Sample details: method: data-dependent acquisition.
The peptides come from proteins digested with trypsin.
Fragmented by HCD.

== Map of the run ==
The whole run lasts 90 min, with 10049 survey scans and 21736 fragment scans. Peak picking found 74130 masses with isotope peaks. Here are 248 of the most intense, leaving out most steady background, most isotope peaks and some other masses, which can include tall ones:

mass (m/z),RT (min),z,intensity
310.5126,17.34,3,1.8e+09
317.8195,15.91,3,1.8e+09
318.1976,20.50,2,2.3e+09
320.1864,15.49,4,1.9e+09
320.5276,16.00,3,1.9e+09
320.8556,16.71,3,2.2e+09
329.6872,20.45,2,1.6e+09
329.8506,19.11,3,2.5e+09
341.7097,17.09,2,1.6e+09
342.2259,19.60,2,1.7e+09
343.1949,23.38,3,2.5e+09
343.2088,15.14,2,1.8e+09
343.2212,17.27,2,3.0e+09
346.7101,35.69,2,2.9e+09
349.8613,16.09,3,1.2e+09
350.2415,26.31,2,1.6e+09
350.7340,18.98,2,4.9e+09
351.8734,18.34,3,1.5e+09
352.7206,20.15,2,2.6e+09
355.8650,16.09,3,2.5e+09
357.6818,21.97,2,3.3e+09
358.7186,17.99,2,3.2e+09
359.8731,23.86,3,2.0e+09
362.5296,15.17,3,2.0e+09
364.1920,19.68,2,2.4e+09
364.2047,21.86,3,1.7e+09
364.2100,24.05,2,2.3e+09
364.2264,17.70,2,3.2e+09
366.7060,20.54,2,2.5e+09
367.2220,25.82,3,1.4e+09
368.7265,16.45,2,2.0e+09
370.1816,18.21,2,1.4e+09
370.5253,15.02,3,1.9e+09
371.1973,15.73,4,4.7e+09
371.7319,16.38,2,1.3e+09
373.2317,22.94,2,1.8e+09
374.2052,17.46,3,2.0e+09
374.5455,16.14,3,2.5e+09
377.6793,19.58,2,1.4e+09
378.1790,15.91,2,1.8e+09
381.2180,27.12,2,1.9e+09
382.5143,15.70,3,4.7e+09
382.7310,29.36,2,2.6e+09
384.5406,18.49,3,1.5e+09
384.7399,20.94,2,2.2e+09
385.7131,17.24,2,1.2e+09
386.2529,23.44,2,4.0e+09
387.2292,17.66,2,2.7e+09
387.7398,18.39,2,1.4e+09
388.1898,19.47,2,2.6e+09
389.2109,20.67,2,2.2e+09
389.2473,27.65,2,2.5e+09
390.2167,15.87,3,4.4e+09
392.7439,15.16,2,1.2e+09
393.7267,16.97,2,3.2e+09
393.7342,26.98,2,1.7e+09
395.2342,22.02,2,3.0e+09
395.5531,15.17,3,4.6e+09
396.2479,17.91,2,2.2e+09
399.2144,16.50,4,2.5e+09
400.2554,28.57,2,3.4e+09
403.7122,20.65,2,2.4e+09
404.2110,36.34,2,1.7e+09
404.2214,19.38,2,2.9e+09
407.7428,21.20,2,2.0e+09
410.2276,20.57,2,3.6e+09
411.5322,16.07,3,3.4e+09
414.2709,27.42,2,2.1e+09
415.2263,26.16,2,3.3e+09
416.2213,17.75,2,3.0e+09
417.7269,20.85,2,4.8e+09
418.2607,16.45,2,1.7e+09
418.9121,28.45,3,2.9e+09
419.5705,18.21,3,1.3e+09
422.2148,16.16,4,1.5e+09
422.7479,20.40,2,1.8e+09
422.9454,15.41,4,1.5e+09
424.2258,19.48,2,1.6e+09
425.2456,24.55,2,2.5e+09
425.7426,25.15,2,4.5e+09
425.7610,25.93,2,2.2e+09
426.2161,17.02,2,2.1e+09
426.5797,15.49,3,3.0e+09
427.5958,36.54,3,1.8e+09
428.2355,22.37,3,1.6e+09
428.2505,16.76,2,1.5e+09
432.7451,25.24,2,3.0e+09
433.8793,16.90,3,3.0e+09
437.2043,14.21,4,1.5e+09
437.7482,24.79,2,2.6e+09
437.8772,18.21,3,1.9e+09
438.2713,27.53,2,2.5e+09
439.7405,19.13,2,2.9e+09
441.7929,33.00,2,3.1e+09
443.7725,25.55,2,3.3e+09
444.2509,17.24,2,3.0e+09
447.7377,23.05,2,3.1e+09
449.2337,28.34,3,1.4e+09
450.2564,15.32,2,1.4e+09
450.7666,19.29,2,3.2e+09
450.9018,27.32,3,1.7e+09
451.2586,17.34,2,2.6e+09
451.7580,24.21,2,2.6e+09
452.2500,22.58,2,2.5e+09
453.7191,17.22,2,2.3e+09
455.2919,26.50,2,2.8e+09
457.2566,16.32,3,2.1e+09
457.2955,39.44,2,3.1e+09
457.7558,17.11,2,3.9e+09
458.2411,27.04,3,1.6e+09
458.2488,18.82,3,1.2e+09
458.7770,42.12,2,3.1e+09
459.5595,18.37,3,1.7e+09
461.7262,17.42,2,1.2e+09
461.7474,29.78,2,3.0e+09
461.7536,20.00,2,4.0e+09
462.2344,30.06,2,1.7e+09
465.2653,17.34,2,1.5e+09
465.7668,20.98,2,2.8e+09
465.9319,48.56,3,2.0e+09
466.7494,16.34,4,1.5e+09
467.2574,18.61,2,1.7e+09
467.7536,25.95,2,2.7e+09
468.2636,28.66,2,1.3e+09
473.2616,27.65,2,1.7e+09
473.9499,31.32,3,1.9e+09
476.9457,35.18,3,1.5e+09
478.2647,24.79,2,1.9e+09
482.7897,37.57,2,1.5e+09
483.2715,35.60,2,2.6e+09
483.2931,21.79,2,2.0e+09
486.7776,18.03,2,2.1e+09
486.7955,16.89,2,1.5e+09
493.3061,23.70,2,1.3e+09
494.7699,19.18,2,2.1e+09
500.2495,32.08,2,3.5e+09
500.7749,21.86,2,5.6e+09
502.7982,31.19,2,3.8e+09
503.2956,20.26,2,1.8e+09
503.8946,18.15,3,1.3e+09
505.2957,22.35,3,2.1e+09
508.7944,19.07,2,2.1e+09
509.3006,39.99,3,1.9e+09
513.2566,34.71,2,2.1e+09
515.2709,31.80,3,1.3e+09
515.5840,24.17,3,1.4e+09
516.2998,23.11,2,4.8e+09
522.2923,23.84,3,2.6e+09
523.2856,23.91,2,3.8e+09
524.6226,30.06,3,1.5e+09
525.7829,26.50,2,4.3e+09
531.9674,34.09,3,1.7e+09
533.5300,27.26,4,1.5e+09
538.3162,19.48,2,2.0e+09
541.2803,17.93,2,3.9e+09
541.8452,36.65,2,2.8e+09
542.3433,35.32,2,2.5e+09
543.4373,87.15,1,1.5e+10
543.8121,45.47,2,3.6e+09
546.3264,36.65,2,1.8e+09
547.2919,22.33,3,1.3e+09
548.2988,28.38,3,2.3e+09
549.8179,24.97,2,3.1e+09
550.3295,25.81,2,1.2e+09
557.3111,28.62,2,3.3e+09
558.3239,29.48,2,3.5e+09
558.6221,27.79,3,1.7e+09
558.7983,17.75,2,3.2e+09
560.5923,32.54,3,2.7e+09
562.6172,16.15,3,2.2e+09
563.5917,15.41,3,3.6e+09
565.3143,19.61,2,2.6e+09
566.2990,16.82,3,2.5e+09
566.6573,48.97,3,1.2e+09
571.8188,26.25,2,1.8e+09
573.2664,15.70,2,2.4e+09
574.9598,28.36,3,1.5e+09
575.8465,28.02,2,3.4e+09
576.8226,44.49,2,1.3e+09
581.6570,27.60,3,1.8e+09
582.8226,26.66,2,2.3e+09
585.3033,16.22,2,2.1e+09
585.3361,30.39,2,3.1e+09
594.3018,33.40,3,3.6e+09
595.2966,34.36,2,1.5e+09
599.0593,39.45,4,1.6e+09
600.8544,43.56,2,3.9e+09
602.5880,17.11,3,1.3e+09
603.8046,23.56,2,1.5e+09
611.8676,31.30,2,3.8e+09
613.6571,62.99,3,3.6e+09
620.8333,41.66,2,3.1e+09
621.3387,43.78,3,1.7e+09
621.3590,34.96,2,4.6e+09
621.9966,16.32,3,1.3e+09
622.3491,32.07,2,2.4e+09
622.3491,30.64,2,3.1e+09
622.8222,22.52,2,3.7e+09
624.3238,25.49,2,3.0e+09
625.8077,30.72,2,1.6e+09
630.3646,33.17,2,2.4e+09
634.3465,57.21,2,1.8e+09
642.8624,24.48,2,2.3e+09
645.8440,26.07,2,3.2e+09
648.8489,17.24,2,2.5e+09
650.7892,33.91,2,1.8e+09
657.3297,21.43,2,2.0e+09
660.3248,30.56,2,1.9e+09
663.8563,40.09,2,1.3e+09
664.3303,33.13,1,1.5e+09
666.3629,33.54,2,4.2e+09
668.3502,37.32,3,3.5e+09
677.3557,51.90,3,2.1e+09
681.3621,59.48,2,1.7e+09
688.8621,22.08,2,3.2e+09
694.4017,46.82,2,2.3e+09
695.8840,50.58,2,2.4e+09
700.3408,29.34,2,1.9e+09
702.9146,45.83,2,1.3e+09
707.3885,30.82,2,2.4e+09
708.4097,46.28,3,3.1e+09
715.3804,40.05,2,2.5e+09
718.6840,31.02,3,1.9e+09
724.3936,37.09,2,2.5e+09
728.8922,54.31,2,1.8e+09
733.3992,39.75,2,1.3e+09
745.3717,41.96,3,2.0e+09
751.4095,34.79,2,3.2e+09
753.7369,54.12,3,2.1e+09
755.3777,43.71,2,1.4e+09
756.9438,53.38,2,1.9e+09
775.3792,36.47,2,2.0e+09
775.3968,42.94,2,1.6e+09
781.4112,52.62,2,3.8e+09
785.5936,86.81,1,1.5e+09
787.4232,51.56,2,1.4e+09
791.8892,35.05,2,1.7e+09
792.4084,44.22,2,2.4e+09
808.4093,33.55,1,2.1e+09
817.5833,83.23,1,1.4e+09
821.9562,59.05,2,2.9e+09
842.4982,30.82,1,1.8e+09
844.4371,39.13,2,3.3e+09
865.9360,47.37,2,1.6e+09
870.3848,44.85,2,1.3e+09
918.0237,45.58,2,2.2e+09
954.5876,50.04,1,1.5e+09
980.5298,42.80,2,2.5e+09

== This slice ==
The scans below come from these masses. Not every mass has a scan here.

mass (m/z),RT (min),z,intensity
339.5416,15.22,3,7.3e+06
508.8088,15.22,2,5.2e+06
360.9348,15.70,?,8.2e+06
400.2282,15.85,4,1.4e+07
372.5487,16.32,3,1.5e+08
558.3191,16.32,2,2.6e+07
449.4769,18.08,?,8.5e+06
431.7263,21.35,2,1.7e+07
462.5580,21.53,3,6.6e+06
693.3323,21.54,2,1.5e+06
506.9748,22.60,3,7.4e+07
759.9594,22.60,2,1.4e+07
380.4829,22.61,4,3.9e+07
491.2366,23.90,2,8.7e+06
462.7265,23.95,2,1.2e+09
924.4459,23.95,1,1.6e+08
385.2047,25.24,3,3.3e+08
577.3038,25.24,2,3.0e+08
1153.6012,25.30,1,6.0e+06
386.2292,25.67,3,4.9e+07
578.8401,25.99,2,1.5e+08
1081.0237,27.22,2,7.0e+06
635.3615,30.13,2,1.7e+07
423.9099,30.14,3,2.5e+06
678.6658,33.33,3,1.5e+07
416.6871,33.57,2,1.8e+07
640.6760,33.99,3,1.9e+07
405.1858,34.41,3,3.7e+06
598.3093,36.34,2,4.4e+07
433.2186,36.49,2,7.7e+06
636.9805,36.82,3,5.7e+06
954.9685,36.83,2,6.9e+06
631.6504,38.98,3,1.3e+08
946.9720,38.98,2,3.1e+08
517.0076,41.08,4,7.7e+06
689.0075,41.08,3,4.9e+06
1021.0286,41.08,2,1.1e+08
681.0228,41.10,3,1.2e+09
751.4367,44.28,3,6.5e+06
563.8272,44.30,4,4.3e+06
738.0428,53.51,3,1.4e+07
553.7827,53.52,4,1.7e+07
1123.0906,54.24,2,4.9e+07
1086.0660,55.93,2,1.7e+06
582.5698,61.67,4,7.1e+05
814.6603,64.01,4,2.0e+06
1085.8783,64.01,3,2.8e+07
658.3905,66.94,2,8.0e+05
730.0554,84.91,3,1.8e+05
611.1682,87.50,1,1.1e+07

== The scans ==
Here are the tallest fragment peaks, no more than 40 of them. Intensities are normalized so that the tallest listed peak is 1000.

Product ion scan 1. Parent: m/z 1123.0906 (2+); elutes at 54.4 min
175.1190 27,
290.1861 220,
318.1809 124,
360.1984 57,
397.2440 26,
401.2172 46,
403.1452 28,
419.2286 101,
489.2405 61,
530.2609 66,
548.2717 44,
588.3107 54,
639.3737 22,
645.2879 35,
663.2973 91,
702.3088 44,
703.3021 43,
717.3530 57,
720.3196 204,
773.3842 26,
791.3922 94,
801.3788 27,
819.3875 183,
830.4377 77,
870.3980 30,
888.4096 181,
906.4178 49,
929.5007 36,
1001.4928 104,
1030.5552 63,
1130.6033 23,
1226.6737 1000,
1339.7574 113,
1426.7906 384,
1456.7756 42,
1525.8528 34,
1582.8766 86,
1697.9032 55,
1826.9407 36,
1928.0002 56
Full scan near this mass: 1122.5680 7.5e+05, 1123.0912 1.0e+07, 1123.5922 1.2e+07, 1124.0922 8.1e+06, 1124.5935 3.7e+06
Peak identities: y11 at 1226.6737 | y13 at 1426.7906 | a2 at 290.1861 | b6 at 720.3196 | b7 at 819.3875 | b8-H2O at 888.4096 | b2 at 318.1809 | y12 at 1339.7574 | b9-H2O at 1001.4928 | b3 at 419.2286 | a7 at 791.3922 | b5 at 663.2973 | y15 at 1582.8766 | y7 at 830.4377 | b4-H2O at 530.2609 | y9 at 1030.5552 | y4 at 489.2405 | y3 at 360.1984 | y6 at 717.3530 | y18 at 1928.0002 | y16 at 1697.9032 | y5 at 588.3107 | b8 at 906.4178 | b3-H2O at 401.2172 | b4 at 548.2717 | b6-H2O at 702.3088 | y17 at 1826.9407 | y8 at 929.5007 | b5-H2O at 645.2879 | y14 at 1525.8528 | internal-TEDG at 403.1452 | b7-H2O at 801.3788 | y1 at 175.1190 | internal-VSIP at 397.2440 | internal-PVTVIE at 639.3737
Peptide: (cam)-IFTEDGVSIPVTVIEVEANR
ID confidence: 0.50

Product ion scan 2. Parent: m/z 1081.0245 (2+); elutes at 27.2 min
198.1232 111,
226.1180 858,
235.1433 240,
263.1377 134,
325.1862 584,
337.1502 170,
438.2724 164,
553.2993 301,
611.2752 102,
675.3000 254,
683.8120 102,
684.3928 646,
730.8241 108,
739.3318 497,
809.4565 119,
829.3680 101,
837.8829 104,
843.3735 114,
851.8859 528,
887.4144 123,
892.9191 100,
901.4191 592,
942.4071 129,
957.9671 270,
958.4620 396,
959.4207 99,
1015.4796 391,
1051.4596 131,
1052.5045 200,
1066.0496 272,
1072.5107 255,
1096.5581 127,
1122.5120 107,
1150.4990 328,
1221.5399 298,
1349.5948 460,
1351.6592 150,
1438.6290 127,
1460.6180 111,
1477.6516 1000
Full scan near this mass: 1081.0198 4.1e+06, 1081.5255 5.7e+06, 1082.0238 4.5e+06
Peak identities: b13 at 1477.6516 | internal-QP at 226.1180 | y6 at 684.3928 | b16 2+ at 901.4191 | internal-PQV at 325.1862 | b15 2+ at 851.8859 | b13 2+ at 739.3318 | b12 at 1349.5948 | b17 2+ iso1 at 958.4620 | b18 2+ at 1015.4796 | b10 at 1150.4990 | internal-PQVLD at 553.2993 | b11 at 1221.5399 | b17 2+ at 957.9671 | precursor-NH3 2+ at 1072.5107 | b12 2+ at 675.3000 | a2 at 235.1433 | internal-PQVL at 438.2724 | b2 at 263.1377 | b8 at 942.4071 | b15-NH3 2+ at 843.3735 | b13-NH3 at 1460.6180 | internal-QP-CO at 198.1232 | b13-NH3 2+ at 730.8241 | a10 at 1122.5120 | b11 2+ at 611.2752 | b16-NH3 2+ at 892.9191
Peptide: VYAGNEH(cam)NHAAQQPQVLDI
ID confidence: 0.50
Could also be: VYAGNE(cam)HNHAAQQPQVLDI, 0.20
Localization is not certain.

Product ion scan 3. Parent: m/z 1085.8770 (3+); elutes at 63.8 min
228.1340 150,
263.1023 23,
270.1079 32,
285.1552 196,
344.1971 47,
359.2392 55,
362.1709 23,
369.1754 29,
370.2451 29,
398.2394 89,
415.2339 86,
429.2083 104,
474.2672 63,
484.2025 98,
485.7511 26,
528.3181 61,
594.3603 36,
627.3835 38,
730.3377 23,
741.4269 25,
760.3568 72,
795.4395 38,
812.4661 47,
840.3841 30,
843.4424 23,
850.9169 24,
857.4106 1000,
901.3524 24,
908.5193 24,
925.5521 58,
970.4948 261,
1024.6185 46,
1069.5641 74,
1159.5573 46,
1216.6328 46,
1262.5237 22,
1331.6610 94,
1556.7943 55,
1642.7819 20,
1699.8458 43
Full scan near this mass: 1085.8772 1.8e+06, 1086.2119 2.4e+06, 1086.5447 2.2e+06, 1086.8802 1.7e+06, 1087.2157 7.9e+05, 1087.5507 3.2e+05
Peak identities: y8 at 857.4106 | y9 at 970.4948 | b3 at 285.1552 | b2 at 228.1340 | y8 2+ at 429.2083 | internal-PDGVD at 484.2025 | y12 at 1331.6610 | b4 at 398.2394 | internal-PVFA at 415.2339 | y10 at 1069.5641 | y7 at 760.3568 | y4 at 474.2672 | internal-PVFAI at 528.3181 | b9 at 925.5521 | b15 at 1556.7943 | y3 at 359.2392 | internal-PVF at 344.1971 | b8 at 812.4661 | b10 at 1024.6185 | y11 at 1216.6328 | internal-PVFAIV at 627.3835 | b8-NH3 at 795.4395 | b6 at 594.3603 | internal-PDG at 270.1079 | y8-NH3 at 840.3841 | a4 at 370.2451 | internal-PDGV at 369.1754 | y9 2+ at 485.7511 | b7 at 741.4269 | b9-NH3 at 908.5193 | internal-DF at 263.1023 | internal-VDF at 362.1709
Peptide: NLGIPVFAIVDTNSDPDGVDFVIPGNDDAIR
ID confidence: 0.99

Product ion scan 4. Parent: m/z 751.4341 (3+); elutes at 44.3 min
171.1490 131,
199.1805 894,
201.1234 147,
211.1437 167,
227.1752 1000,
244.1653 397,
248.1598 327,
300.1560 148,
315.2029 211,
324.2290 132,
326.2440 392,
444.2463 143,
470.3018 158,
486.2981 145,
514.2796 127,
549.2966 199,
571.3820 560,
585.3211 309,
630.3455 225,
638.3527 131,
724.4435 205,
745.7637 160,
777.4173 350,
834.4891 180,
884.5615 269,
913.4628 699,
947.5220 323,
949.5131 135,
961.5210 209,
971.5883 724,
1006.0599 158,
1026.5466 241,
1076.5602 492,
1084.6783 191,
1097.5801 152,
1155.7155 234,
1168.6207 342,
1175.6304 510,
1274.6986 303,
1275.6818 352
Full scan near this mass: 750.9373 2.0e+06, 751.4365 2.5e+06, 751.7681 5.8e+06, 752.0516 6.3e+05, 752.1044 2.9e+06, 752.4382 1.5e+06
Peak identities: internal-LL at 227.1752 | internal-LL-CO at 199.1805 | y9 at 971.5883 | b9 at 913.4628 | y5 at 571.3820 | b16 2+ at 777.4173 | b12 at 1168.6207 | y2 at 248.1598 | b5 at 585.3211 | y8 at 884.5615 | b10 at 1026.5466 | y11 at 1155.7155 | b11 2+ at 549.2966 | y10 at 1084.6783 | y17 2+ at 834.4891 | internal-PL at 211.1437 | precursor-NH3 3+ at 745.7637 | b4 at 470.3018 | y20 2+ at 1006.0599 | b11 at 1097.5801 | internal-ADL at 300.1560 | internal-IS at 201.1234 | y9 2+ at 486.2981 | y19 2+ at 949.5131 | internal-PLI at 324.2290 | b6-H2O at 638.3527
Peptide: KLLDN(deam)AAADLAAISGQKPLITK
ID confidence: 0.98

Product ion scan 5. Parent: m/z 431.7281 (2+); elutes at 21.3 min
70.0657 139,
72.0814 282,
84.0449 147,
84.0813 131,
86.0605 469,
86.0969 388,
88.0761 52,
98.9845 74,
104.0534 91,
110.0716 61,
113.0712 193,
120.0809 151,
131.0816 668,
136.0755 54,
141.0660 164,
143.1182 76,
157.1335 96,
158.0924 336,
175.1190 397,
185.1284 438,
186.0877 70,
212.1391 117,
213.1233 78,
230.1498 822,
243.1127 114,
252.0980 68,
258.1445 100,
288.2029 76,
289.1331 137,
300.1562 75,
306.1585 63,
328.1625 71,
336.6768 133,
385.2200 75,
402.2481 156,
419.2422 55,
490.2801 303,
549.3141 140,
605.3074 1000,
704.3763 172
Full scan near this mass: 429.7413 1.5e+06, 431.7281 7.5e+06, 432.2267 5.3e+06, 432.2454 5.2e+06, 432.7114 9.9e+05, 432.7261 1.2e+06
Peak identities: y5 at 605.3074 | a2 at 230.1498 | a1 at 131.0816 | internal-AL at 185.1284 | y1 at 175.1190 | imm. L/I at 86.0969 | y1-NH3 at 158.0924 | y4 at 490.2801 | imm. V at 72.0814 | y6 at 704.3763 | y2-NH3 at 289.1331 | b2 at 258.1445 | internal-AL-CO at 157.1335 | imm. M at 104.0534 | internal-DAL at 300.1562 | y2 at 306.1585 | y3 at 419.2422
Peptide: (cam)-TVDALMR
ID confidence: 0.85

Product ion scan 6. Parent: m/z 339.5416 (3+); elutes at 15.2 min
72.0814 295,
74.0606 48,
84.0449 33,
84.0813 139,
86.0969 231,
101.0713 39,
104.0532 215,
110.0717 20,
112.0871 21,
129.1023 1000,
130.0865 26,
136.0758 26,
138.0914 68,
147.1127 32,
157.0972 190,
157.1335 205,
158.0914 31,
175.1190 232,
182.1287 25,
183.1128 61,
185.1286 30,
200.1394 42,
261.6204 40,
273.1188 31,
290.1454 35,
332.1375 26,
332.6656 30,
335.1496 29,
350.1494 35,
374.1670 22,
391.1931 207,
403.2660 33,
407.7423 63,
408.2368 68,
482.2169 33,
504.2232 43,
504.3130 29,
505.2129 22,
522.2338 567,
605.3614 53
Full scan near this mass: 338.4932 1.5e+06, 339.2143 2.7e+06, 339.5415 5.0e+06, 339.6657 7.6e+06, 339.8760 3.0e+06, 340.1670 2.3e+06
Peak identities: y1-H2O at 129.1023 | imm. V at 72.0814 | imm. L/I at 86.0969 | a2 at 157.1335 | imm. K-NH3 at 84.0813 | y8-NH3 2+ at 408.2368 | y8-H2O 2+ at 407.7423 | y6 at 605.3614 | y1 2+ at 74.0606 | imm. Q at 101.0713 | y4 at 403.2660 | imm. Q-NH3 at 84.0449 | y1 at 147.1127 | b2 at 185.1286 | y5 at 504.3130 | y1-NH3 at 130.0865
Peptide: AIQVTTGAKK
ID confidence: 0.99

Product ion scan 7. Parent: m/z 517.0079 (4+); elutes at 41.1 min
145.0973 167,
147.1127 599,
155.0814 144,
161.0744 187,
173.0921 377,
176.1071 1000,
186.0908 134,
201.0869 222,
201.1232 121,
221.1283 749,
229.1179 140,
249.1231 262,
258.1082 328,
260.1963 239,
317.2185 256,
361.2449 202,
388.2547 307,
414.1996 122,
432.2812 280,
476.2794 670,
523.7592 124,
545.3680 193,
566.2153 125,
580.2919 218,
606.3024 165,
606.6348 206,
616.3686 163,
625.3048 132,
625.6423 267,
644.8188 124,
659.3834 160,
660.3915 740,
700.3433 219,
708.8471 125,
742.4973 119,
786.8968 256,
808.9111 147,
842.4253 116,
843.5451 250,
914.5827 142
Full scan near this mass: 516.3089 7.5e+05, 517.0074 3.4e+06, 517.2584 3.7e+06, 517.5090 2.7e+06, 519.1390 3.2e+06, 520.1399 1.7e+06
Peak identities: a2 at 221.1283 | y6 at 660.3915 | y8 2+ at 476.2794 | y1 at 147.1127 | internal-TA at 173.0921 | internal-AEG at 258.1082 | y4 at 432.2812 | b2 at 249.1231 | y2 at 260.1963 | internal-AE at 201.0869 | y16 3+ iso1 at 606.6348 | y3 at 361.2449 | y5 at 545.3680 | internal-TA-CO at 145.0973 | y16 3+ at 606.3024 | y14 2+ at 808.9111 | internal-TA-H2O at 155.0814 | internal-ID at 229.1179 | internal-EGVQ at 414.1996 | internal-ID-CO at 201.1232
Peptide: FTAEGVQEIDYKDIATLK plus an aluminium ion in place of three protons (+23.958 Da), site not determined
ID confidence: 0.90

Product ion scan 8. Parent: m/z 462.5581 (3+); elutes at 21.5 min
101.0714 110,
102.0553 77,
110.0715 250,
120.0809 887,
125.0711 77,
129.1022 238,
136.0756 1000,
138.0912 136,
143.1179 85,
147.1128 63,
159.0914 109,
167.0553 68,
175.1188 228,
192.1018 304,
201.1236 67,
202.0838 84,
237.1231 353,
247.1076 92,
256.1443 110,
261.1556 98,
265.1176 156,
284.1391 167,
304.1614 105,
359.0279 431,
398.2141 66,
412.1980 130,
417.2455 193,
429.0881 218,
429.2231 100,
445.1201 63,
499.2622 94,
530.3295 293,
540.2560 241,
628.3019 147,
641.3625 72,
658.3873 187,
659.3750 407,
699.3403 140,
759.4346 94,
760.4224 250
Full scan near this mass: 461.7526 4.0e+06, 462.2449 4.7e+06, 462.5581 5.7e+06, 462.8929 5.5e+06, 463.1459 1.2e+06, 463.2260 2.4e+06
Peak identities: imm. F at 120.0809 | imm. H at 110.0715 | b4 at 540.2560 | y1-H2O at 129.1022 | b2 at 284.1391 | y5 at 628.3019 | y6 at 699.3403 | b3 at 412.1980 | a2 at 256.1443 | imm. Q at 101.0714 | imm. W at 159.0914 | y2 at 261.1556 | y4 at 499.2622 | imm. E at 102.0553 | y3 at 398.2141 | y1 at 147.1128
Peptide: PWQQFAETHNK
ID confidence: 0.99

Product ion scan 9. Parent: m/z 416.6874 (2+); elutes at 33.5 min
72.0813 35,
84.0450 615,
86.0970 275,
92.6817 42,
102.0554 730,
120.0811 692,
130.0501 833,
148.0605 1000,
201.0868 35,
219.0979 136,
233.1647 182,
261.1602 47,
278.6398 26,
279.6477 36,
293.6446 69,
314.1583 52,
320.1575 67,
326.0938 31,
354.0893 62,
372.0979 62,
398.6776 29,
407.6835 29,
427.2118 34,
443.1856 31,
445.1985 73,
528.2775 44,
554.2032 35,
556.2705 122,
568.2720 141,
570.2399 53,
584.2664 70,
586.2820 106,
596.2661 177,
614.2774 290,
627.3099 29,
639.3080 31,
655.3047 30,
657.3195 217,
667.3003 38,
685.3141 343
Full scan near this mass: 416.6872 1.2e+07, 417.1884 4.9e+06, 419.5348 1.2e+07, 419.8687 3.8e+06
Peak identities: y1 at 148.0605 | y1-H2O at 130.0501 | imm. E at 102.0554 | imm. F at 120.0811 | imm. E-H2O at 84.0450 | b6 at 685.3141 | b5 at 614.2774 | imm. L/I at 86.0970 | a6 at 657.3195 | a2 at 233.1647 | b5-H2O at 596.2661 | y2 at 219.0979 | a5 at 586.2820 | y3 at 372.0979 | y3-H2O at 354.0893 | b2 at 261.1602 | b6-H2O at 667.3003 | y5-H2O at 554.2032 | y2-H2O at 201.0868 | precursor-H2O 2+ at 407.6835
Peptide: FISIEAE with an aluminium ion in place of three protons (+23.958 Da); the site is not settled
ID confidence: 0.90

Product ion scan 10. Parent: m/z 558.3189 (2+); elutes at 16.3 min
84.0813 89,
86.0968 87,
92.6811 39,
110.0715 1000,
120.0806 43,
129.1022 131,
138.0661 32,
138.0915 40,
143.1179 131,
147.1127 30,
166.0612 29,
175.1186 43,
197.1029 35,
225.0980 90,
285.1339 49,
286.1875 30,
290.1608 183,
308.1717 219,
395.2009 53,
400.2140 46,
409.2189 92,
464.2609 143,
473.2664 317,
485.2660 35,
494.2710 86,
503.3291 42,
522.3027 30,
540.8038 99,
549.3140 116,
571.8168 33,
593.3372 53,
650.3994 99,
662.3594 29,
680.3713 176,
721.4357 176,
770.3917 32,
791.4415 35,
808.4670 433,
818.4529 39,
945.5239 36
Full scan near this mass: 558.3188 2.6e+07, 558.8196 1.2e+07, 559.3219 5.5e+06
Peak identities: imm. H at 110.0715 | y7 at 808.4670 | y8 2+ at 473.2664 | b3 at 308.1717 | b3-H2O at 290.1608 | y6 at 721.4357 | y8-H2O 2+ at 464.2609 | a2 at 143.1179 | y1-H2O at 129.1022 | precursor-H2O 2+ at 549.3140 | y5 at 650.3994 | internal-LHSA at 409.2189 | internal-HS at 225.0980 | imm. K-NH3 at 84.0813 | imm. L/I at 86.0968 | b4 at 395.2009 | imm. F at 120.0806 | y4 at 503.3291 | y8 at 945.5239 | b9 2+ at 485.2660 | internal-HS-CO at 197.1029 | y7-NH3 at 791.4415 | y2-NH3 at 286.1875 | y1 at 147.1127
Peptide: GLHSAFTVRK
ID confidence: 0.99

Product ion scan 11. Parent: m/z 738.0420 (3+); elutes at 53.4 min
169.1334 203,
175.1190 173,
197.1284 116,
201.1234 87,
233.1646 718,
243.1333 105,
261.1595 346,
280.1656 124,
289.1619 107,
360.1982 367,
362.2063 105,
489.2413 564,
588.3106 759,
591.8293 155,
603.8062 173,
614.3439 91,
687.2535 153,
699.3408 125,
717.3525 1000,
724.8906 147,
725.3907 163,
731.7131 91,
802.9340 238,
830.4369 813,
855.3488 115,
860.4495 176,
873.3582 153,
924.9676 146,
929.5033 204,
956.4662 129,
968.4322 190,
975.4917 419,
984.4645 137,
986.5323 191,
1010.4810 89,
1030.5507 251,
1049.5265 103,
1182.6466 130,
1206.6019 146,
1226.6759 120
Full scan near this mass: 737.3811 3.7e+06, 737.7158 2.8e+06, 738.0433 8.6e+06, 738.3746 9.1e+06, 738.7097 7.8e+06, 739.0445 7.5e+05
Peak identities: y6 at 717.3525 | y7 at 830.4369 | y5 at 588.3106 | a2 at 233.1646 | y4 at 489.2413 | y3 at 360.1982 | b2 at 261.1595 | y9 at 1030.5507 | y8 at 929.5033 | internal-PV-CO at 169.1334 | b9-H2O at 968.4322 | y1 at 175.1190 | b6 at 687.2535 | b8 at 873.3582 | y6-H2O at 699.3408 | y11 at 1226.6759 | internal-PV at 197.1284 | b8-H2O at 855.3488 | y2 at 289.1619 | internal-IE at 243.1333 | b3 at 362.2063 | internal-SI at 201.1234
Peptide: IFTEDGVSIPVTVIEVEANR with an aluminium ion in place of three protons (+23.958 Da) (unlocalised)
ID confidence: 0.90

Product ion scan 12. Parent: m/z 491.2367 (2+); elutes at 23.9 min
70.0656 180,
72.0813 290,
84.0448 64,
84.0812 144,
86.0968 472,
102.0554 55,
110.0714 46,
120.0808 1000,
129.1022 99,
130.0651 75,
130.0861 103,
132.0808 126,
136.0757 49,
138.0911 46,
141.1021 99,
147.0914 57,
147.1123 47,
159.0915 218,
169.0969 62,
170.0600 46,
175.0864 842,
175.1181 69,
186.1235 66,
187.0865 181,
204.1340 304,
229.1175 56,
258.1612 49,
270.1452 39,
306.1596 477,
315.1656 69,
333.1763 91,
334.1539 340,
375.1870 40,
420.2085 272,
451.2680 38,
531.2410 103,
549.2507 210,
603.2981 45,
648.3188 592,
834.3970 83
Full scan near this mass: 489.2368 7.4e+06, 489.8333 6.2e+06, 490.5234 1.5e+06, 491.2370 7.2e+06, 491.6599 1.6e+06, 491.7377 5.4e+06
Peak identities: imm. F at 120.0808 | y5 at 648.3188 | a2 at 306.1596 | b2 at 334.1539 | imm. V at 72.0813 | y3 at 420.2085 | imm. W at 159.0915 | y4 at 549.2507 | imm. K-NH3 at 84.0812 | y1-NH3 at 130.0861 | y4-H2O at 531.2410 | y1-H2O at 129.1022 | y2 at 333.1763 | y6 at 834.3970 | y2-H2O at 315.1656 | imm. E-H2O at 84.0448 | internal-VE at 229.1175 | imm. E at 102.0554 | y1 at 147.1123
Peptide: FWVESE(cam)K
ID confidence: 0.70

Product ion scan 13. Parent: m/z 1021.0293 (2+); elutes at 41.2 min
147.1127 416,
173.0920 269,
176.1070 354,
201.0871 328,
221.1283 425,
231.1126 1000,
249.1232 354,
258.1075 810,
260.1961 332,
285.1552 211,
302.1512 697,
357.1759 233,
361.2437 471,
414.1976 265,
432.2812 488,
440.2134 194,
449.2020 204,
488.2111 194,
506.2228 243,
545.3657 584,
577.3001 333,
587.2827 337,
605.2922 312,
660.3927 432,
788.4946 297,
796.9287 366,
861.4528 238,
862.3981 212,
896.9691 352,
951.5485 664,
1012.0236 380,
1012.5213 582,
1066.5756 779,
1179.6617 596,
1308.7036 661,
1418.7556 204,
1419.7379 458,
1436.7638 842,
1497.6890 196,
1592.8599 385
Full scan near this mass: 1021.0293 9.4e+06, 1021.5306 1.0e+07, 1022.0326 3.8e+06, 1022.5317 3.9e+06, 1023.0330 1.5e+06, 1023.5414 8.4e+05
Relative to scan 7, this peptide measures about 23.96 Da lighter. Recurring here: that scan's b2, y1, y2, y3, y4, y5 and y6. Shifted by that mass, divided by the ion's charge: scan 7's y14 2+ to 796.9287.
Peak identities: b2-H2O at 231.1126 | y12 at 1436.7638 | internal-QE at 258.1075 | y9 at 1066.5756 | b3-H2O at 302.1512 | y8 at 951.5485 | y11 at 1308.7036 | y10 at 1179.6617 | y5 at 545.3657 | precursor-NH3 2+ at 1012.5213 | y4 at 432.2812 | y3 at 361.2437 | y12-NH3 at 1419.7379 | y6 at 660.3927 | a2 at 221.1283 | y1 at 147.1127 | y14 at 1592.8599 | precursor-H2O 2+ at 1012.0236 | y14 2+ at 796.9287 | b2 at 249.1232 | y16 2+ at 896.9691 | b6-H2O at 587.2827 | a6 at 577.3001 | y2 at 260.1961 | internal-AE at 201.0871 | b6 at 605.2922 | y7 at 788.4946 | internal-TA at 173.0920 | internal-EGVQ at 414.1976 | b5 at 506.2228 | y15 2+ at 861.4528 | internal-VQE at 357.1759 | b8 at 862.3981 | internal-GVQ at 285.1552 | b4 at 449.2020 | y12-H2O at 1418.7556 | b5-H2O at 488.2111
Peptide: FTAEGVQEIDYKDIATLK
ID confidence: 0.99

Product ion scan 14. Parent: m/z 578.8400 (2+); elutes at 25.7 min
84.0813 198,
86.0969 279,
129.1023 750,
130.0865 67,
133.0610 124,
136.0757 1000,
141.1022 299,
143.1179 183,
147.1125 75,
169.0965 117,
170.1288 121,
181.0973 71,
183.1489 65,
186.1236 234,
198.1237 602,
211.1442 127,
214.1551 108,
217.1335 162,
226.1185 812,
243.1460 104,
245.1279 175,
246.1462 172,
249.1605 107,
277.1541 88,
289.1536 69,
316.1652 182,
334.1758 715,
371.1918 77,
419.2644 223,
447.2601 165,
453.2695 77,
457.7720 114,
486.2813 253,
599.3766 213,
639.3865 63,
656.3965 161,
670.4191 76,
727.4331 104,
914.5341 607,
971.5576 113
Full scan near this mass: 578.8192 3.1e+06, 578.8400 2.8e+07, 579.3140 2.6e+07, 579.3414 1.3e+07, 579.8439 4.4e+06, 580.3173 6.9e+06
Peak identities: b2-NH3 at 226.1185 | y1-H2O at 129.1023 | y8 at 914.5341 | imm. L/I at 86.0969 | y5 at 599.3766 | imm. K-NH3 at 84.0813 | internal-PFA at 316.1652 | y8 2+ at 457.7720 | b2 at 243.1460 | internal-PLLE at 453.2695 | y6 at 670.4191 | y1 at 147.1125 | y1-NH3 at 130.0865 | internal-PFAPLL at 639.3865
Peptide: GK(cam)PFAPLLEK
ID confidence: 0.15
Could also be: (cam)-GKPFAPLLEK, 0.15
Localization is not certain.

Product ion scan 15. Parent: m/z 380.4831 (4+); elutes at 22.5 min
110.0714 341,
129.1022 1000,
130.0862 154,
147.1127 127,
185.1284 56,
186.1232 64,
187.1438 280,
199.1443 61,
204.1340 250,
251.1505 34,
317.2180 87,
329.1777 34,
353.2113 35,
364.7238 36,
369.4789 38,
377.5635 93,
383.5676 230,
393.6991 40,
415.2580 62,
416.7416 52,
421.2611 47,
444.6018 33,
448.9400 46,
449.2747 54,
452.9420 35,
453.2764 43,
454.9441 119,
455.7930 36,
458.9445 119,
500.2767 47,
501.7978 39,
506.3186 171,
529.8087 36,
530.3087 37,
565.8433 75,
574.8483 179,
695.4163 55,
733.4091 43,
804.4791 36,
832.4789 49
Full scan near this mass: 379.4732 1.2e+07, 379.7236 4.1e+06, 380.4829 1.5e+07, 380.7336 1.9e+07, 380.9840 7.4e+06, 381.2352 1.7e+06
Peak identities: a1 at 129.1022 | imm. H at 110.0714 | y2 at 204.1340 | y11 3+ at 383.5676 | y11 2+ at 574.8483 | y10 2+ at 506.3186 | y1-NH3 at 130.0862 | y1 at 147.1127 | y13 3+ at 454.9441 | y3 at 317.2180 | y11-H2O 2+ at 565.8433 | y2-H2O at 186.1232 | y12 3+ at 421.2611 | y9 2+ at 455.7930 | internal-IH at 251.1505
Peptide: (cam)-VTIHTARPGIVIGK
ID confidence: 0.85

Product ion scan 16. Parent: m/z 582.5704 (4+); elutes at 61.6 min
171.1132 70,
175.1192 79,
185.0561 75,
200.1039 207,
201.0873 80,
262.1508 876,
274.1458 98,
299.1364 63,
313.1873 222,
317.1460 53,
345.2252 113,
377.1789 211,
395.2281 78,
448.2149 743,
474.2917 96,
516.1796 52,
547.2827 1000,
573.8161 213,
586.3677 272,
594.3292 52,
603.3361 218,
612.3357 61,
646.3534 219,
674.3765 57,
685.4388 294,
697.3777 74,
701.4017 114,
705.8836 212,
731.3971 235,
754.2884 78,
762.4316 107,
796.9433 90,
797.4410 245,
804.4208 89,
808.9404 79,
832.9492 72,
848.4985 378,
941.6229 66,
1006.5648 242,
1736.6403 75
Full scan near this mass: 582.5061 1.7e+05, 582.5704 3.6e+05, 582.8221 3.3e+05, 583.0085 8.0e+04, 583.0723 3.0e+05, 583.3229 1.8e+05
Peak identities: y5 at 547.2827 | y2 at 262.1508 | y4 at 448.2149 | b3 at 313.1873 | y6 at 646.3534 | b14 2+ at 705.8836 | y3 at 377.1789 | b2 at 200.1039 | b15 2+ at 762.4316 | y5 2+ at 274.1458 | b16-H2O 2+ at 796.9433 | y8 at 804.4208 | internal-AE at 201.0873 | y1 at 175.1192 | y16 2+ at 808.9404 | b4-NH3 at 395.2281 | b17-NH3 2+ at 832.9492 | internal-VA at 171.1132 | b6 at 612.3357 | b6-H2O at 594.3292
Peptide: QAIVAEVSEVAK(cam)GALSAVVADSR
ID confidence: 0.40
Could also be: QAIVAEVSE(cam)VAKGALSAVVADSR, 0.30
Localization is not certain.

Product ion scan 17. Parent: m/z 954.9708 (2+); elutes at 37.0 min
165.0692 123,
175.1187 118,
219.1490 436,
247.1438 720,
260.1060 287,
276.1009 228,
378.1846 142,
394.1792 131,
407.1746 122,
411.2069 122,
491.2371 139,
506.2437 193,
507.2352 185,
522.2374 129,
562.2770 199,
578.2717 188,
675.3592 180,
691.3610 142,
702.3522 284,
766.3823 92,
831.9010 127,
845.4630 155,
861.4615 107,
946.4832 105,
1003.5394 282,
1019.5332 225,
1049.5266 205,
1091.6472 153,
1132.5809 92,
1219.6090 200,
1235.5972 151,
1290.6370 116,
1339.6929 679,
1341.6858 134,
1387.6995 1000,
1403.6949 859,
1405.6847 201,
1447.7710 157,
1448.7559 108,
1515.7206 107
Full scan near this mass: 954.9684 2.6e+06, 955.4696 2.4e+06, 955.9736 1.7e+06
Peak identities: y15 at 1403.6949 | b2 at 247.1438 | a2 at 219.1490 | internal-MQ at 260.1060 | y15 2+ at 702.3522 | y11 at 1003.5394 | y13 at 1219.6090 | y6 at 562.2770 | b4 at 506.2437 | y7 at 675.3592 | y9 at 845.4630 | b3 at 378.1846 | y5 at 491.2371 | y17 2+ at 831.9010 | internal-FMQ at 407.1746 | y1 at 175.1187 | y14 at 1290.6370 | b16-NH3 at 1515.7206 | y16 2+ at 766.3823 | y12 at 1132.5809
Peptide: VFMQP(ox)ASEGTGIIAGGAMR
ID confidence: 0.85

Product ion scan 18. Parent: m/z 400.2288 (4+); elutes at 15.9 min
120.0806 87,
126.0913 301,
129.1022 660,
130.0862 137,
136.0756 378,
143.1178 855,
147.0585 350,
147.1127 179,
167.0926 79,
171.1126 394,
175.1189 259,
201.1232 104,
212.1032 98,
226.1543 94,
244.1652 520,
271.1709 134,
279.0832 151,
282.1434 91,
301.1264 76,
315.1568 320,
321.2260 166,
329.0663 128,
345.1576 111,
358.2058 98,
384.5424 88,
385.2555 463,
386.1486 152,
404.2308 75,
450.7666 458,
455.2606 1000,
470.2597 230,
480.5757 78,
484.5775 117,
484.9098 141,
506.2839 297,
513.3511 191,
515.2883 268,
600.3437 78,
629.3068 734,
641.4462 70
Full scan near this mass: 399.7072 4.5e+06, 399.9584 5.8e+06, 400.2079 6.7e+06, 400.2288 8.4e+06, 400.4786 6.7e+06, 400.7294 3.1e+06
Peak identities: imm. K(ac) at 143.1178 | y3 at 385.2555 | y8 2+ at 450.7666 | imm. K(ac)-NH3 at 126.0913 | y9-H2O 2+ at 506.2839 | y9 2+ at 515.2883 | y1 at 175.1189 | b4 at 470.2597 | y4 at 513.3511 | y5 2+ at 321.2260 | a2 at 201.1232 | y11 2+ at 600.3437 | y5 at 641.4462
Peptide: VEK(ac)AVESGDKKPLR
ID confidence: 0.60
Could also be: (ac)-VEKAVESGDKKPLR, 0.25
Localization is not certain.

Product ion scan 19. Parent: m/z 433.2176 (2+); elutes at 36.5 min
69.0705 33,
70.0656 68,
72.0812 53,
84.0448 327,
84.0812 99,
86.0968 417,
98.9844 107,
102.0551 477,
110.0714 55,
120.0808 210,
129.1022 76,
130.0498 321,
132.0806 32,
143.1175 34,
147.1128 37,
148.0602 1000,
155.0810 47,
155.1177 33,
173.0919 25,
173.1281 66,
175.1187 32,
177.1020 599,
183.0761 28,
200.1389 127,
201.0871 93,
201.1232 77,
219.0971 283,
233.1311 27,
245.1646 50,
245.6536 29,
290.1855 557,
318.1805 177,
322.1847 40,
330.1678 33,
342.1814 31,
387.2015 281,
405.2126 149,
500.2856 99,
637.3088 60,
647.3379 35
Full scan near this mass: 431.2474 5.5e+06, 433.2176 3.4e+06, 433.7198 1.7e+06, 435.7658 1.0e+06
Relative to scan 9, the neutral mass is about 33.06 Da heavier. Recurring here: that scan's y1 and y2. Shifted by that mass: scan 9's b5 to 647.3379.
Peak identities: y1 at 148.0602 | a1 at 177.1020 | a2 at 290.1855 | imm. E at 102.0551 | imm. L/I at 86.0968 | imm. E-H2O at 84.0448 | y1-H2O at 130.0498 | y2 at 219.0971 | b3-H2O at 387.2015 | imm. F at 120.0808 | b2 at 318.1805 | b3 at 405.2126 | b4-H2O at 500.2856 | y2-H2O at 201.0871 | internal-IS at 201.1232 | internal-IS-CO at 173.1281 | b5 at 647.3379 | internal-SIE at 330.1678
Peptide: (cam)-FISIEAE
ID confidence: 0.60

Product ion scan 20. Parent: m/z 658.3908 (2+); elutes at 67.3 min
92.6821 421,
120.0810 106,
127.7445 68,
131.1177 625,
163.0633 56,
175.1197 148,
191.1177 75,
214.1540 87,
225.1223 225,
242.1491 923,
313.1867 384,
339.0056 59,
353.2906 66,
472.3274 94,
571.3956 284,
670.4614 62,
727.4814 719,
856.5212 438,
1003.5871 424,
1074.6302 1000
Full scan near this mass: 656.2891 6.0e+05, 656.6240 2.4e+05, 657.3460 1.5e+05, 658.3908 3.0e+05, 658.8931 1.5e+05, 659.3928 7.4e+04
Peak identities: y10 at 1074.6302 | b2 at 242.1491 | y7 at 727.4814 | y8 at 856.5212 | y9 at 1003.5871 | b3 at 313.1867 | y5 at 571.3956 | b2-NH3 at 225.1223 | y1 at 175.1197 | imm. F at 120.0810 | y4 at 472.3274 | a2 at 214.1540 | y6 at 670.4614
Peptide: LQAFEGVVIAIR
ID confidence: 0.99

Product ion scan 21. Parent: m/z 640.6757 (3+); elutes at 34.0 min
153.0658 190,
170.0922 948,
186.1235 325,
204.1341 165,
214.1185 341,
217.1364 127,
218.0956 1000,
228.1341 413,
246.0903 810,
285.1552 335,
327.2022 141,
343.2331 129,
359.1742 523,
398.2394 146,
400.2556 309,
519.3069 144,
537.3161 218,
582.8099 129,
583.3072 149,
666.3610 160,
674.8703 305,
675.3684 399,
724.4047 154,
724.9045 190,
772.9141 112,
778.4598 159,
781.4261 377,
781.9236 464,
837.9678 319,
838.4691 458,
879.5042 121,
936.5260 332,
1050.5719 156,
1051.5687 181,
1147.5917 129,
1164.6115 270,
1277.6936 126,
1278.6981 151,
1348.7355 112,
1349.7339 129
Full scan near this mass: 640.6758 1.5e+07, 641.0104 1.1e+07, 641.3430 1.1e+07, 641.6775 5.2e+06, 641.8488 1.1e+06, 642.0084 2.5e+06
Peak identities: no assignments
Peptide: no peptide assigned

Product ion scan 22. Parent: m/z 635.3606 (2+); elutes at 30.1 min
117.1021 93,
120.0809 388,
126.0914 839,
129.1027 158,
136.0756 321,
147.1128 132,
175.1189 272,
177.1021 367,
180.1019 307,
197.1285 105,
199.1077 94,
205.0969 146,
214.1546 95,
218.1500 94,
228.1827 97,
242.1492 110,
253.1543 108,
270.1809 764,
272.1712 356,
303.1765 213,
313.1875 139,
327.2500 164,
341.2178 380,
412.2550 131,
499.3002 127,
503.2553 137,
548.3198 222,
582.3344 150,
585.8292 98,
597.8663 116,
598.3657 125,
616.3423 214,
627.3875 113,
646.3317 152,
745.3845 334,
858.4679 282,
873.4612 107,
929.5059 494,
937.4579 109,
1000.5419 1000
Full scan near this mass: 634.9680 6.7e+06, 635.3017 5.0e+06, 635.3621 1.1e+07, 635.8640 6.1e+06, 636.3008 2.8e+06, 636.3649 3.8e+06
Peak identities: y9 at 1000.5419 | imm. K(ac)-NH3 at 126.0914 | b2 at 270.1809 | y8 at 929.5059 | b3 at 341.2178 | y6 at 745.3845 | y7 at 858.4679 | y1 at 175.1189 | y5 at 616.3423 | y2 at 303.1765 | internal-K(ac)AA at 313.1875 | y4 at 503.2553 | b4 at 412.2550 | internal-K(ac)A at 242.1492 | b2-NH3 at 253.1543 | y10 2+ at 585.8292 | internal-K(ac)A-CO at 214.1546
Peptide: VK(ac)AALELAEQR
ID confidence: 0.90

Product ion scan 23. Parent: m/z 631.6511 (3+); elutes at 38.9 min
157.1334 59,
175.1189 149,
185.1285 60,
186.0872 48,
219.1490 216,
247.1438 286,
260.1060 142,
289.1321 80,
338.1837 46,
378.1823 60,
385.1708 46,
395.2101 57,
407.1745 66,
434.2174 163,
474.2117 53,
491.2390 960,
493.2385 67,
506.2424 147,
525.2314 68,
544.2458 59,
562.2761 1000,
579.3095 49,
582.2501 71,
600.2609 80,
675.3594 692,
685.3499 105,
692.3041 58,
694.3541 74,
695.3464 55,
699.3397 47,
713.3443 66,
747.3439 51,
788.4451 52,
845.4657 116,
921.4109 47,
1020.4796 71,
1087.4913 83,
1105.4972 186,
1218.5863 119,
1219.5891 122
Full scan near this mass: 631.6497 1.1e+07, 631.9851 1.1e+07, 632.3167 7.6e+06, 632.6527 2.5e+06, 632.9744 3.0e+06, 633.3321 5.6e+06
Relative to scan 17, the neutral mass is about 16.00 Da lighter. The peaks in common include scan 17's b2, b3, b4, y1, y5, y6, y7 and y9. Moved by the same mass, divided by the ion's charge: scan 17's y15 2+ to 694.3541.
Peak identities: y6 at 562.2761 | y5 at 491.2390 | y7 at 675.3594 | b2 at 247.1438 | a2 at 219.1490 | b11 at 1105.4972 | y4 at 434.2174 | y1 at 175.1189 | b4 at 506.2424 | internal-MQ at 260.1060 | b12 iso1 at 1219.5891 | b12 at 1218.5863 | y9 at 845.4657 | y15-H2O 2+ at 685.3499 | b11-H2O at 1087.4913 | y2-NH3 at 289.1321 | y15 2+ at 694.3541 | internal-FMQ at 407.1745 | b3 at 378.1823 | internal-IA at 185.1285 | internal-IA-CO at 157.1334 | y5-NH3 at 474.2117 | y8 at 788.4451 | internal-AGG at 186.0872 | y7 2+ at 338.1837 | internal-PASE at 385.1708
Peptide: VFMQPASEGTGIIAGGAMR
ID confidence: 0.99

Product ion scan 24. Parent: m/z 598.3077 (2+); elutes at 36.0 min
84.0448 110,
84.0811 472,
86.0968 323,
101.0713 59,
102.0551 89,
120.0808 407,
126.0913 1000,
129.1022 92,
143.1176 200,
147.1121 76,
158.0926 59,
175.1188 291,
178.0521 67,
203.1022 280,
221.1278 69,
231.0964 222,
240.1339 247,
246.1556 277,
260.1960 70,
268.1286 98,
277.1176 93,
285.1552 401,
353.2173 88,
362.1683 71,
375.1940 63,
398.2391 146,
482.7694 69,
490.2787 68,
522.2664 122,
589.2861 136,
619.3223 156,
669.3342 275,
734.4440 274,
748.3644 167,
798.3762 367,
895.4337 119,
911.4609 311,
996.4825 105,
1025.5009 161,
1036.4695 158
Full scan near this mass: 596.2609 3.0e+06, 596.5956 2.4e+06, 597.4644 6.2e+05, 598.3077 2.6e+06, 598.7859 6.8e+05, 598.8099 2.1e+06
Peak identities: imm. K(ac)-NH3 at 126.0913 | imm. F at 120.0808 | b2 at 285.1552 | y6 at 798.3762 | imm. L/I at 86.0968 | y7 at 911.4609 | y1 at 175.1188 | y2 at 246.1556 | y5 at 669.3342 | a1 at 143.1176 | y8 at 1025.5009 | b3 at 398.2391 | y4 at 522.2664 | imm. E-H2O at 84.0448 | b2-NH3 at 268.1286 | internal-EF at 277.1176 | imm. E at 102.0551 | y3 at 375.1940 | y1-NH3 at 158.0926
Peptide: K(ac)NIEFFEAR
ID confidence: 0.90

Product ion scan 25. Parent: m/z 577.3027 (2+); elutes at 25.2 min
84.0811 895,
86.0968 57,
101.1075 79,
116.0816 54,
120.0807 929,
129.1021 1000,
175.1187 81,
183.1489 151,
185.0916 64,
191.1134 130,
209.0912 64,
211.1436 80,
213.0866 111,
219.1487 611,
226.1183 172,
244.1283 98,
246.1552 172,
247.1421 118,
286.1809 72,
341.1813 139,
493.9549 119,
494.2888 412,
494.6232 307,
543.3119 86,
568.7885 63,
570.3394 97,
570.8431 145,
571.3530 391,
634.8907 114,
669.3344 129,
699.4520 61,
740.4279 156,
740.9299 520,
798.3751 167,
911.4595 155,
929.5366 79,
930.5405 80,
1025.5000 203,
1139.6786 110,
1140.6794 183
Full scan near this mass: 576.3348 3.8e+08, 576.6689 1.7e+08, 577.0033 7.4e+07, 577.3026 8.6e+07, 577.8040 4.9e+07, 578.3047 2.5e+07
Relative to scan 24, this peptide measures about 42.01 Da lighter. Recurring here: scan 24's y1, y2, y5, y6, y7 and y8.
Peak identities: imm. F at 120.0807 | imm. K-NH3 at 84.0811 | y8 at 1025.5000 | y2 at 246.1552 | b2-NH3 at 226.1183 | y6 at 798.3751 | y7 at 911.4595 | y5 at 669.3344 | y1 at 175.1187 | a1 at 101.1075 | precursor-NH3 2+ at 568.7885 | imm. L/I at 86.0968
Peptide: KNIEFFEAR
ID confidence: 0.99

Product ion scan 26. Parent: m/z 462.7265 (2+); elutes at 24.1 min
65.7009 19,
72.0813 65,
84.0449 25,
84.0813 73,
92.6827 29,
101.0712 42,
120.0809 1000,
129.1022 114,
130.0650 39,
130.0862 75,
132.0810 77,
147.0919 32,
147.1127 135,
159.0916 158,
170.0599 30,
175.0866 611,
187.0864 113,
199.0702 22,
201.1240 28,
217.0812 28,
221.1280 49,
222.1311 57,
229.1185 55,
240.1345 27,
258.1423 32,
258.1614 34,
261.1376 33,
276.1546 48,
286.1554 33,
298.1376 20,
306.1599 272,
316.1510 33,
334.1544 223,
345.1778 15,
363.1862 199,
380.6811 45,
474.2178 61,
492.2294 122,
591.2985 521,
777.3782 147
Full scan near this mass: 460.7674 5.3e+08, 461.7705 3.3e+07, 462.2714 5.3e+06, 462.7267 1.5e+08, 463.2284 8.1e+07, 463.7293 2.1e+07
Peak identities: imm. F at 120.0809 | y5 at 591.2985 | a2 at 306.1599 | b2 at 334.1544 | y3 at 363.1862 | imm. W at 159.0916 | y6 at 777.3782 | y1 at 147.1127 | y4 at 492.2294 | y1-H2O at 129.1022 | y1-NH3 at 130.0862 | imm. K-NH3 at 84.0813 | imm. V at 72.0813 | y4-H2O at 474.2178 | internal-VE at 229.1185 | y2 at 276.1546 | y6-NH3 2+ at 380.6811 | internal-WV-CO at 258.1614 | internal-VES at 316.1510 | internal-WV at 286.1554 | y2-H2O at 258.1423 | internal-VE-CO at 201.1240 | internal-ES at 217.0812 | imm. E-H2O at 84.0449 | internal-ES-H2O at 199.0702 | internal-VES-H2O at 298.1376 | y3-H2O at 345.1778
Peptide: FWVESEK
ID confidence: 0.99

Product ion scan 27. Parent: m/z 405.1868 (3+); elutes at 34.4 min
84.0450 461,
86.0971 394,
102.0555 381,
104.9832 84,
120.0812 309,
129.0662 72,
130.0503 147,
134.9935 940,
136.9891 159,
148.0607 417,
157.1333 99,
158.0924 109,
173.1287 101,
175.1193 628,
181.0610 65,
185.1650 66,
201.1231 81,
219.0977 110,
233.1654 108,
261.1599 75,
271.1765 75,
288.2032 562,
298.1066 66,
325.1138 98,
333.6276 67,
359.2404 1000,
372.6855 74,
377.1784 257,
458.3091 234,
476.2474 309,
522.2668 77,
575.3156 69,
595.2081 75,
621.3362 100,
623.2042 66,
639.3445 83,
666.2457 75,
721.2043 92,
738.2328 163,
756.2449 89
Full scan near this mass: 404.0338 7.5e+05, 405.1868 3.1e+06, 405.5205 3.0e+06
Peak identities: y3 at 359.2404 | y1 at 175.1193 | y2 at 288.2032 | imm. E-H2O at 84.0450 | imm. L/I at 86.0971 | a1 at 102.0555 | imm. F at 120.0812 | y4 at 458.3091 | b6-H2O at 738.2328 | y1-NH3 at 158.0924 | b6 at 756.2449 | y2-NH3 at 271.1765 | y6 2+ at 372.6855
Peptide: ENEPFDVALR, carrying an aluminium ion in place of three protons (+23.958 Da) at an undetermined site
ID confidence: 0.90

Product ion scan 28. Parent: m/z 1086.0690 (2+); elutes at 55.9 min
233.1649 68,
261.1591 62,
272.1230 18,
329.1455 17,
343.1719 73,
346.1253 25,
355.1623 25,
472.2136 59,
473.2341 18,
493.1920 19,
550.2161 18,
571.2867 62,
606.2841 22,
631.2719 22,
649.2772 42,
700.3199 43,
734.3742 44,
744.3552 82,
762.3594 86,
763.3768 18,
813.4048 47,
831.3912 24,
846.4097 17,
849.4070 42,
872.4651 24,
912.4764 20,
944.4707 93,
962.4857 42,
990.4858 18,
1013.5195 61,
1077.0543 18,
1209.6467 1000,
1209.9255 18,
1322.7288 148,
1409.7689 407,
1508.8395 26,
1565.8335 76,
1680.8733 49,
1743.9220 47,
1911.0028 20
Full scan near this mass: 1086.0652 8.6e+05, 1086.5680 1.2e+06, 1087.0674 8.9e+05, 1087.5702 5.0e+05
Peak identities: y11 at 1209.6467 | y13 at 1409.7689 | y12 at 1322.7288 | b9-H2O at 944.4707 | b7 at 762.3594 | b7-H2O at 744.3552 | y15 at 1565.8335 | y3 at 343.1719 | a2 at 233.1649 | y5 at 571.2867 | b2 at 261.1591 | y9 at 1013.5195 | y4 at 472.2136 | y16 at 1680.8733 | y7 at 813.4048 | a7 at 734.3742 | y6 at 700.3199 | b8 at 849.4070 | b9 at 962.4857 | y14 at 1508.8395 | internal-TED at 346.1253 | b8-H2O at 831.3912 | b5 at 606.2841 | y18 at 1911.0028 | y8 at 912.4764 | internal-FTED at 493.1920 | internal-DGV at 272.1230 | b4-H2O at 473.2341 | precursor-H2O 2+ at 1077.0543
Peptide: IFTEDGVSIPVTVIEVEAN(-nh3)R
ID confidence: 0.70

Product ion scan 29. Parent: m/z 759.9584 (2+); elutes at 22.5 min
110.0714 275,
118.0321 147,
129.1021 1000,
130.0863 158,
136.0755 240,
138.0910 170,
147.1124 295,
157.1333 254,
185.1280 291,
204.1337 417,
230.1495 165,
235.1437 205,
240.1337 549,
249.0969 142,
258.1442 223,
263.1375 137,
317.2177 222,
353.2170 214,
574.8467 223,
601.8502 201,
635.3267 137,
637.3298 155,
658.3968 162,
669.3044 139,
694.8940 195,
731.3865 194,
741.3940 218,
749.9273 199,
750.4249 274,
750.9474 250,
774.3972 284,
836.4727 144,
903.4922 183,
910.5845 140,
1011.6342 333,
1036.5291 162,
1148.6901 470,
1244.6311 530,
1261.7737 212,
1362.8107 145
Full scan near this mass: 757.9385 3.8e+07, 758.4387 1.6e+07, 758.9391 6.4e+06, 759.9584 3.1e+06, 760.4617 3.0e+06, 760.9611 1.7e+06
The same neutral mass as scan 15, at another charge and at about the same time. The peaks in common include scan 15's y1, y2, y3 and y11 2+.
Peak identities: a1 at 129.1021 | b2-H2O at 240.1337 | y11 at 1148.6901 | y2 at 204.1337 | y10 at 1011.6342 | y1 at 147.1124 | imm. H at 110.0714 | precursor-H2O 2+ at 750.9474 | y11 2+ at 574.8467 | b2 at 258.1442 | y3 at 317.2177 | b3-H2O at 353.2170 | y12 at 1261.7737 | b11 2+ at 601.8502 | a2 at 230.1495 | b12 2+ at 658.3968 | y1-NH3 at 130.0863 | y13 at 1362.8107 | b7 at 836.4727 | y9 at 910.5845
Peptide: (cam)-VTIHTARPGIVIGK
ID confidence: 0.85

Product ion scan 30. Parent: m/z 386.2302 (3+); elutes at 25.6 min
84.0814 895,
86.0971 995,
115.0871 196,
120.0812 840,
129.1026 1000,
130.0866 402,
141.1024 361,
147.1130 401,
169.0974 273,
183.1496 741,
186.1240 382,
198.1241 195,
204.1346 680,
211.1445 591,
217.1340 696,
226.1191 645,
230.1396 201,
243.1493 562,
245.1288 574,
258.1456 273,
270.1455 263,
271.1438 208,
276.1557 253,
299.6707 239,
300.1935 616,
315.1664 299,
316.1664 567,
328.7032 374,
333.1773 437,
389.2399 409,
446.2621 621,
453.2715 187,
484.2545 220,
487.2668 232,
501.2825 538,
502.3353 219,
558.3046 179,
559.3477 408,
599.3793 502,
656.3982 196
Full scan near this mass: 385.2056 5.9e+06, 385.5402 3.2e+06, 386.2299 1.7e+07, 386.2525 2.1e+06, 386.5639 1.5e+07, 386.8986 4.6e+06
Peak identities: y1-H2O at 129.1026 | imm. L/I at 86.0971 | imm. K-NH3 at 84.0814 | imm. F at 120.0812 | y3 at 446.2621 | internal-PFA at 316.1664 | b5 at 501.2825 | y2 at 333.1773 | y4 at 559.3477 | y1-NH3 at 130.0866 | y1 at 147.1130 | b2 at 186.1240 | y5 2+ at 328.7032 | y2-H2O at 315.1664 | b2-NH3 at 169.0974 | b6 2+ at 299.6707 | b5-NH3 at 484.2545 | y5 at 656.3982
Peptide: GKPFAPLLE(cam)K
ID confidence: 0.55
Could also be: GK(cam)PFAPLLEK, 0.10; (cam)-GKPFAPLLEK, 0.05
Localization is not certain.

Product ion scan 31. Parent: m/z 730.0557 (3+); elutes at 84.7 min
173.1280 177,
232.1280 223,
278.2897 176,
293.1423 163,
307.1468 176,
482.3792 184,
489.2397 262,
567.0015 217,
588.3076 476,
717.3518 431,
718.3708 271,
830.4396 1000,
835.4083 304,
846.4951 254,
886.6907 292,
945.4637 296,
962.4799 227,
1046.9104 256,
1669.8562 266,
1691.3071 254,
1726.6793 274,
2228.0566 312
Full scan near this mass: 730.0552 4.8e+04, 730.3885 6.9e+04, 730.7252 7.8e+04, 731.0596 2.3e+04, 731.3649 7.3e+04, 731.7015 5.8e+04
Compared with scan 11, this peptide measures about 23.96 Da lighter. Recurring here: that scan's y4, y5, y6 and y7.
Peak identities: y7 at 830.4396 | y5 at 588.3076 | y6 at 717.3518 | y4 at 489.2397 | b9 at 962.4799
Peptide: IFTEDGVSIPVTVIEVEANR
ID confidence: 0.90

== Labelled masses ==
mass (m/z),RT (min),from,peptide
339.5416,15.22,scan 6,AIQVTTGAKK
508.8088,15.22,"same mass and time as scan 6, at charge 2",AIQVTTGAKK
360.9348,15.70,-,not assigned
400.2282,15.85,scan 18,VEK(ac)AVESGDKKPLR (site uncertain)
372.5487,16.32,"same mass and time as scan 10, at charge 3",GLHSAFTVRK
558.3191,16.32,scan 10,GLHSAFTVRK
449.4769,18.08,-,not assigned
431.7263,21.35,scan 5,(cam)-TVDALMR
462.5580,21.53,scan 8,PWQQFAETHNK
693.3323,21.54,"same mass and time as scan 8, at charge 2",PWQQFAETHNK
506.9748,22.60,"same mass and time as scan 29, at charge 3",(cam)-VTIHTARPGIVIGK
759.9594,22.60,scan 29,(cam)-VTIHTARPGIVIGK
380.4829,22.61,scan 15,(cam)-VTIHTARPGIVIGK
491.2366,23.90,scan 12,FWVESE(cam)K (uncertain)
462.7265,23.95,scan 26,FWVESEK
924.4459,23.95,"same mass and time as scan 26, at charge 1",FWVESEK
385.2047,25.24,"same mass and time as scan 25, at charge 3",KNIEFFEAR
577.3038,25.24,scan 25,KNIEFFEAR
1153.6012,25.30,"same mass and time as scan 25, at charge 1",KNIEFFEAR
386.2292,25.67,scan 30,GKPFAPLLE(cam)K (uncertain)
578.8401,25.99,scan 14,GK(cam)PFAPLLEK (only a guess)
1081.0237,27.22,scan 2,VYAGNEH(cam)NHAAQQPQVLDI (only a guess)
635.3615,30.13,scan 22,VK(ac)AALELAEQR
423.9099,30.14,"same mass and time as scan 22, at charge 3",VK(ac)AALELAEQR
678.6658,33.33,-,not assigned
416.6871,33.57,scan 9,FISIEAE + an aluminium ion in place of three protons (+23.958 Da) (site open)
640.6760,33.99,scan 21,not assigned
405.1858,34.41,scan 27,"ENEPFDVALR, carrying an aluminium ion in place of three protons (+23.958 Da) at an undetermined site"
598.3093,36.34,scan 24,K(ac)NIEFFEAR
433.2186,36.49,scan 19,(cam)-FISIEAE (uncertain)
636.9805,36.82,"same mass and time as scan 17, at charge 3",VFMQP(ox)ASEGTGIIAGGAMR
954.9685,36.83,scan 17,VFMQP(ox)ASEGTGIIAGGAMR
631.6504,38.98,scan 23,VFMQPASEGTGIIAGGAMR
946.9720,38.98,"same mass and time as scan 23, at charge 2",VFMQPASEGTGIIAGGAMR
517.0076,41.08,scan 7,FTAEGVQEIDYKDIATLK + an aluminium ion in place of three protons (+23.958 Da) (site open)
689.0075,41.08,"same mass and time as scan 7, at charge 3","FTAEGVQEIDYKDIATLK, carrying an aluminium ion in place of three protons (+23.958 Da) at an undetermined site"
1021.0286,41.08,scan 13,FTAEGVQEIDYKDIATLK
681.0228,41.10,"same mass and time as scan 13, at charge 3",FTAEGVQEIDYKDIATLK
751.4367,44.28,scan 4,KLLDN(deam)AAADLAAISGQKPLITK
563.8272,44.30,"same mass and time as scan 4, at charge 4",KLLDN(deam)AAADLAAISGQKPLITK
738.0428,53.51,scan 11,"IFTEDGVSIPVTVIEVEANR plus an aluminium ion in place of three protons (+23.958 Da), site not determined"
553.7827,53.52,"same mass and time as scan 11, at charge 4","IFTEDGVSIPVTVIEVEANR, carrying an aluminium ion in place of three protons (+23.958 Da) at an undetermined site"
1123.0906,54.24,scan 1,(cam)-IFTEDGVSIPVTVIEVEANR (only a guess)
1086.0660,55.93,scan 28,IFTEDGVSIPVTVIEVEAN(-nh3)R (uncertain)
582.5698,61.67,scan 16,QAIVAEVSEVAK(cam)GALSAVVADSR (only a guess)
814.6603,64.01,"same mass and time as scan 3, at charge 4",NLGIPVFAIVDTNSDPDGVDFVIPGNDDAIR
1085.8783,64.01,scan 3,NLGIPVFAIVDTNSDPDGVDFVIPGNDDAIR
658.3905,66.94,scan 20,LQAFEGVVIAIR
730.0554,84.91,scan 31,IFTEDGVSIPVTVIEVEANR
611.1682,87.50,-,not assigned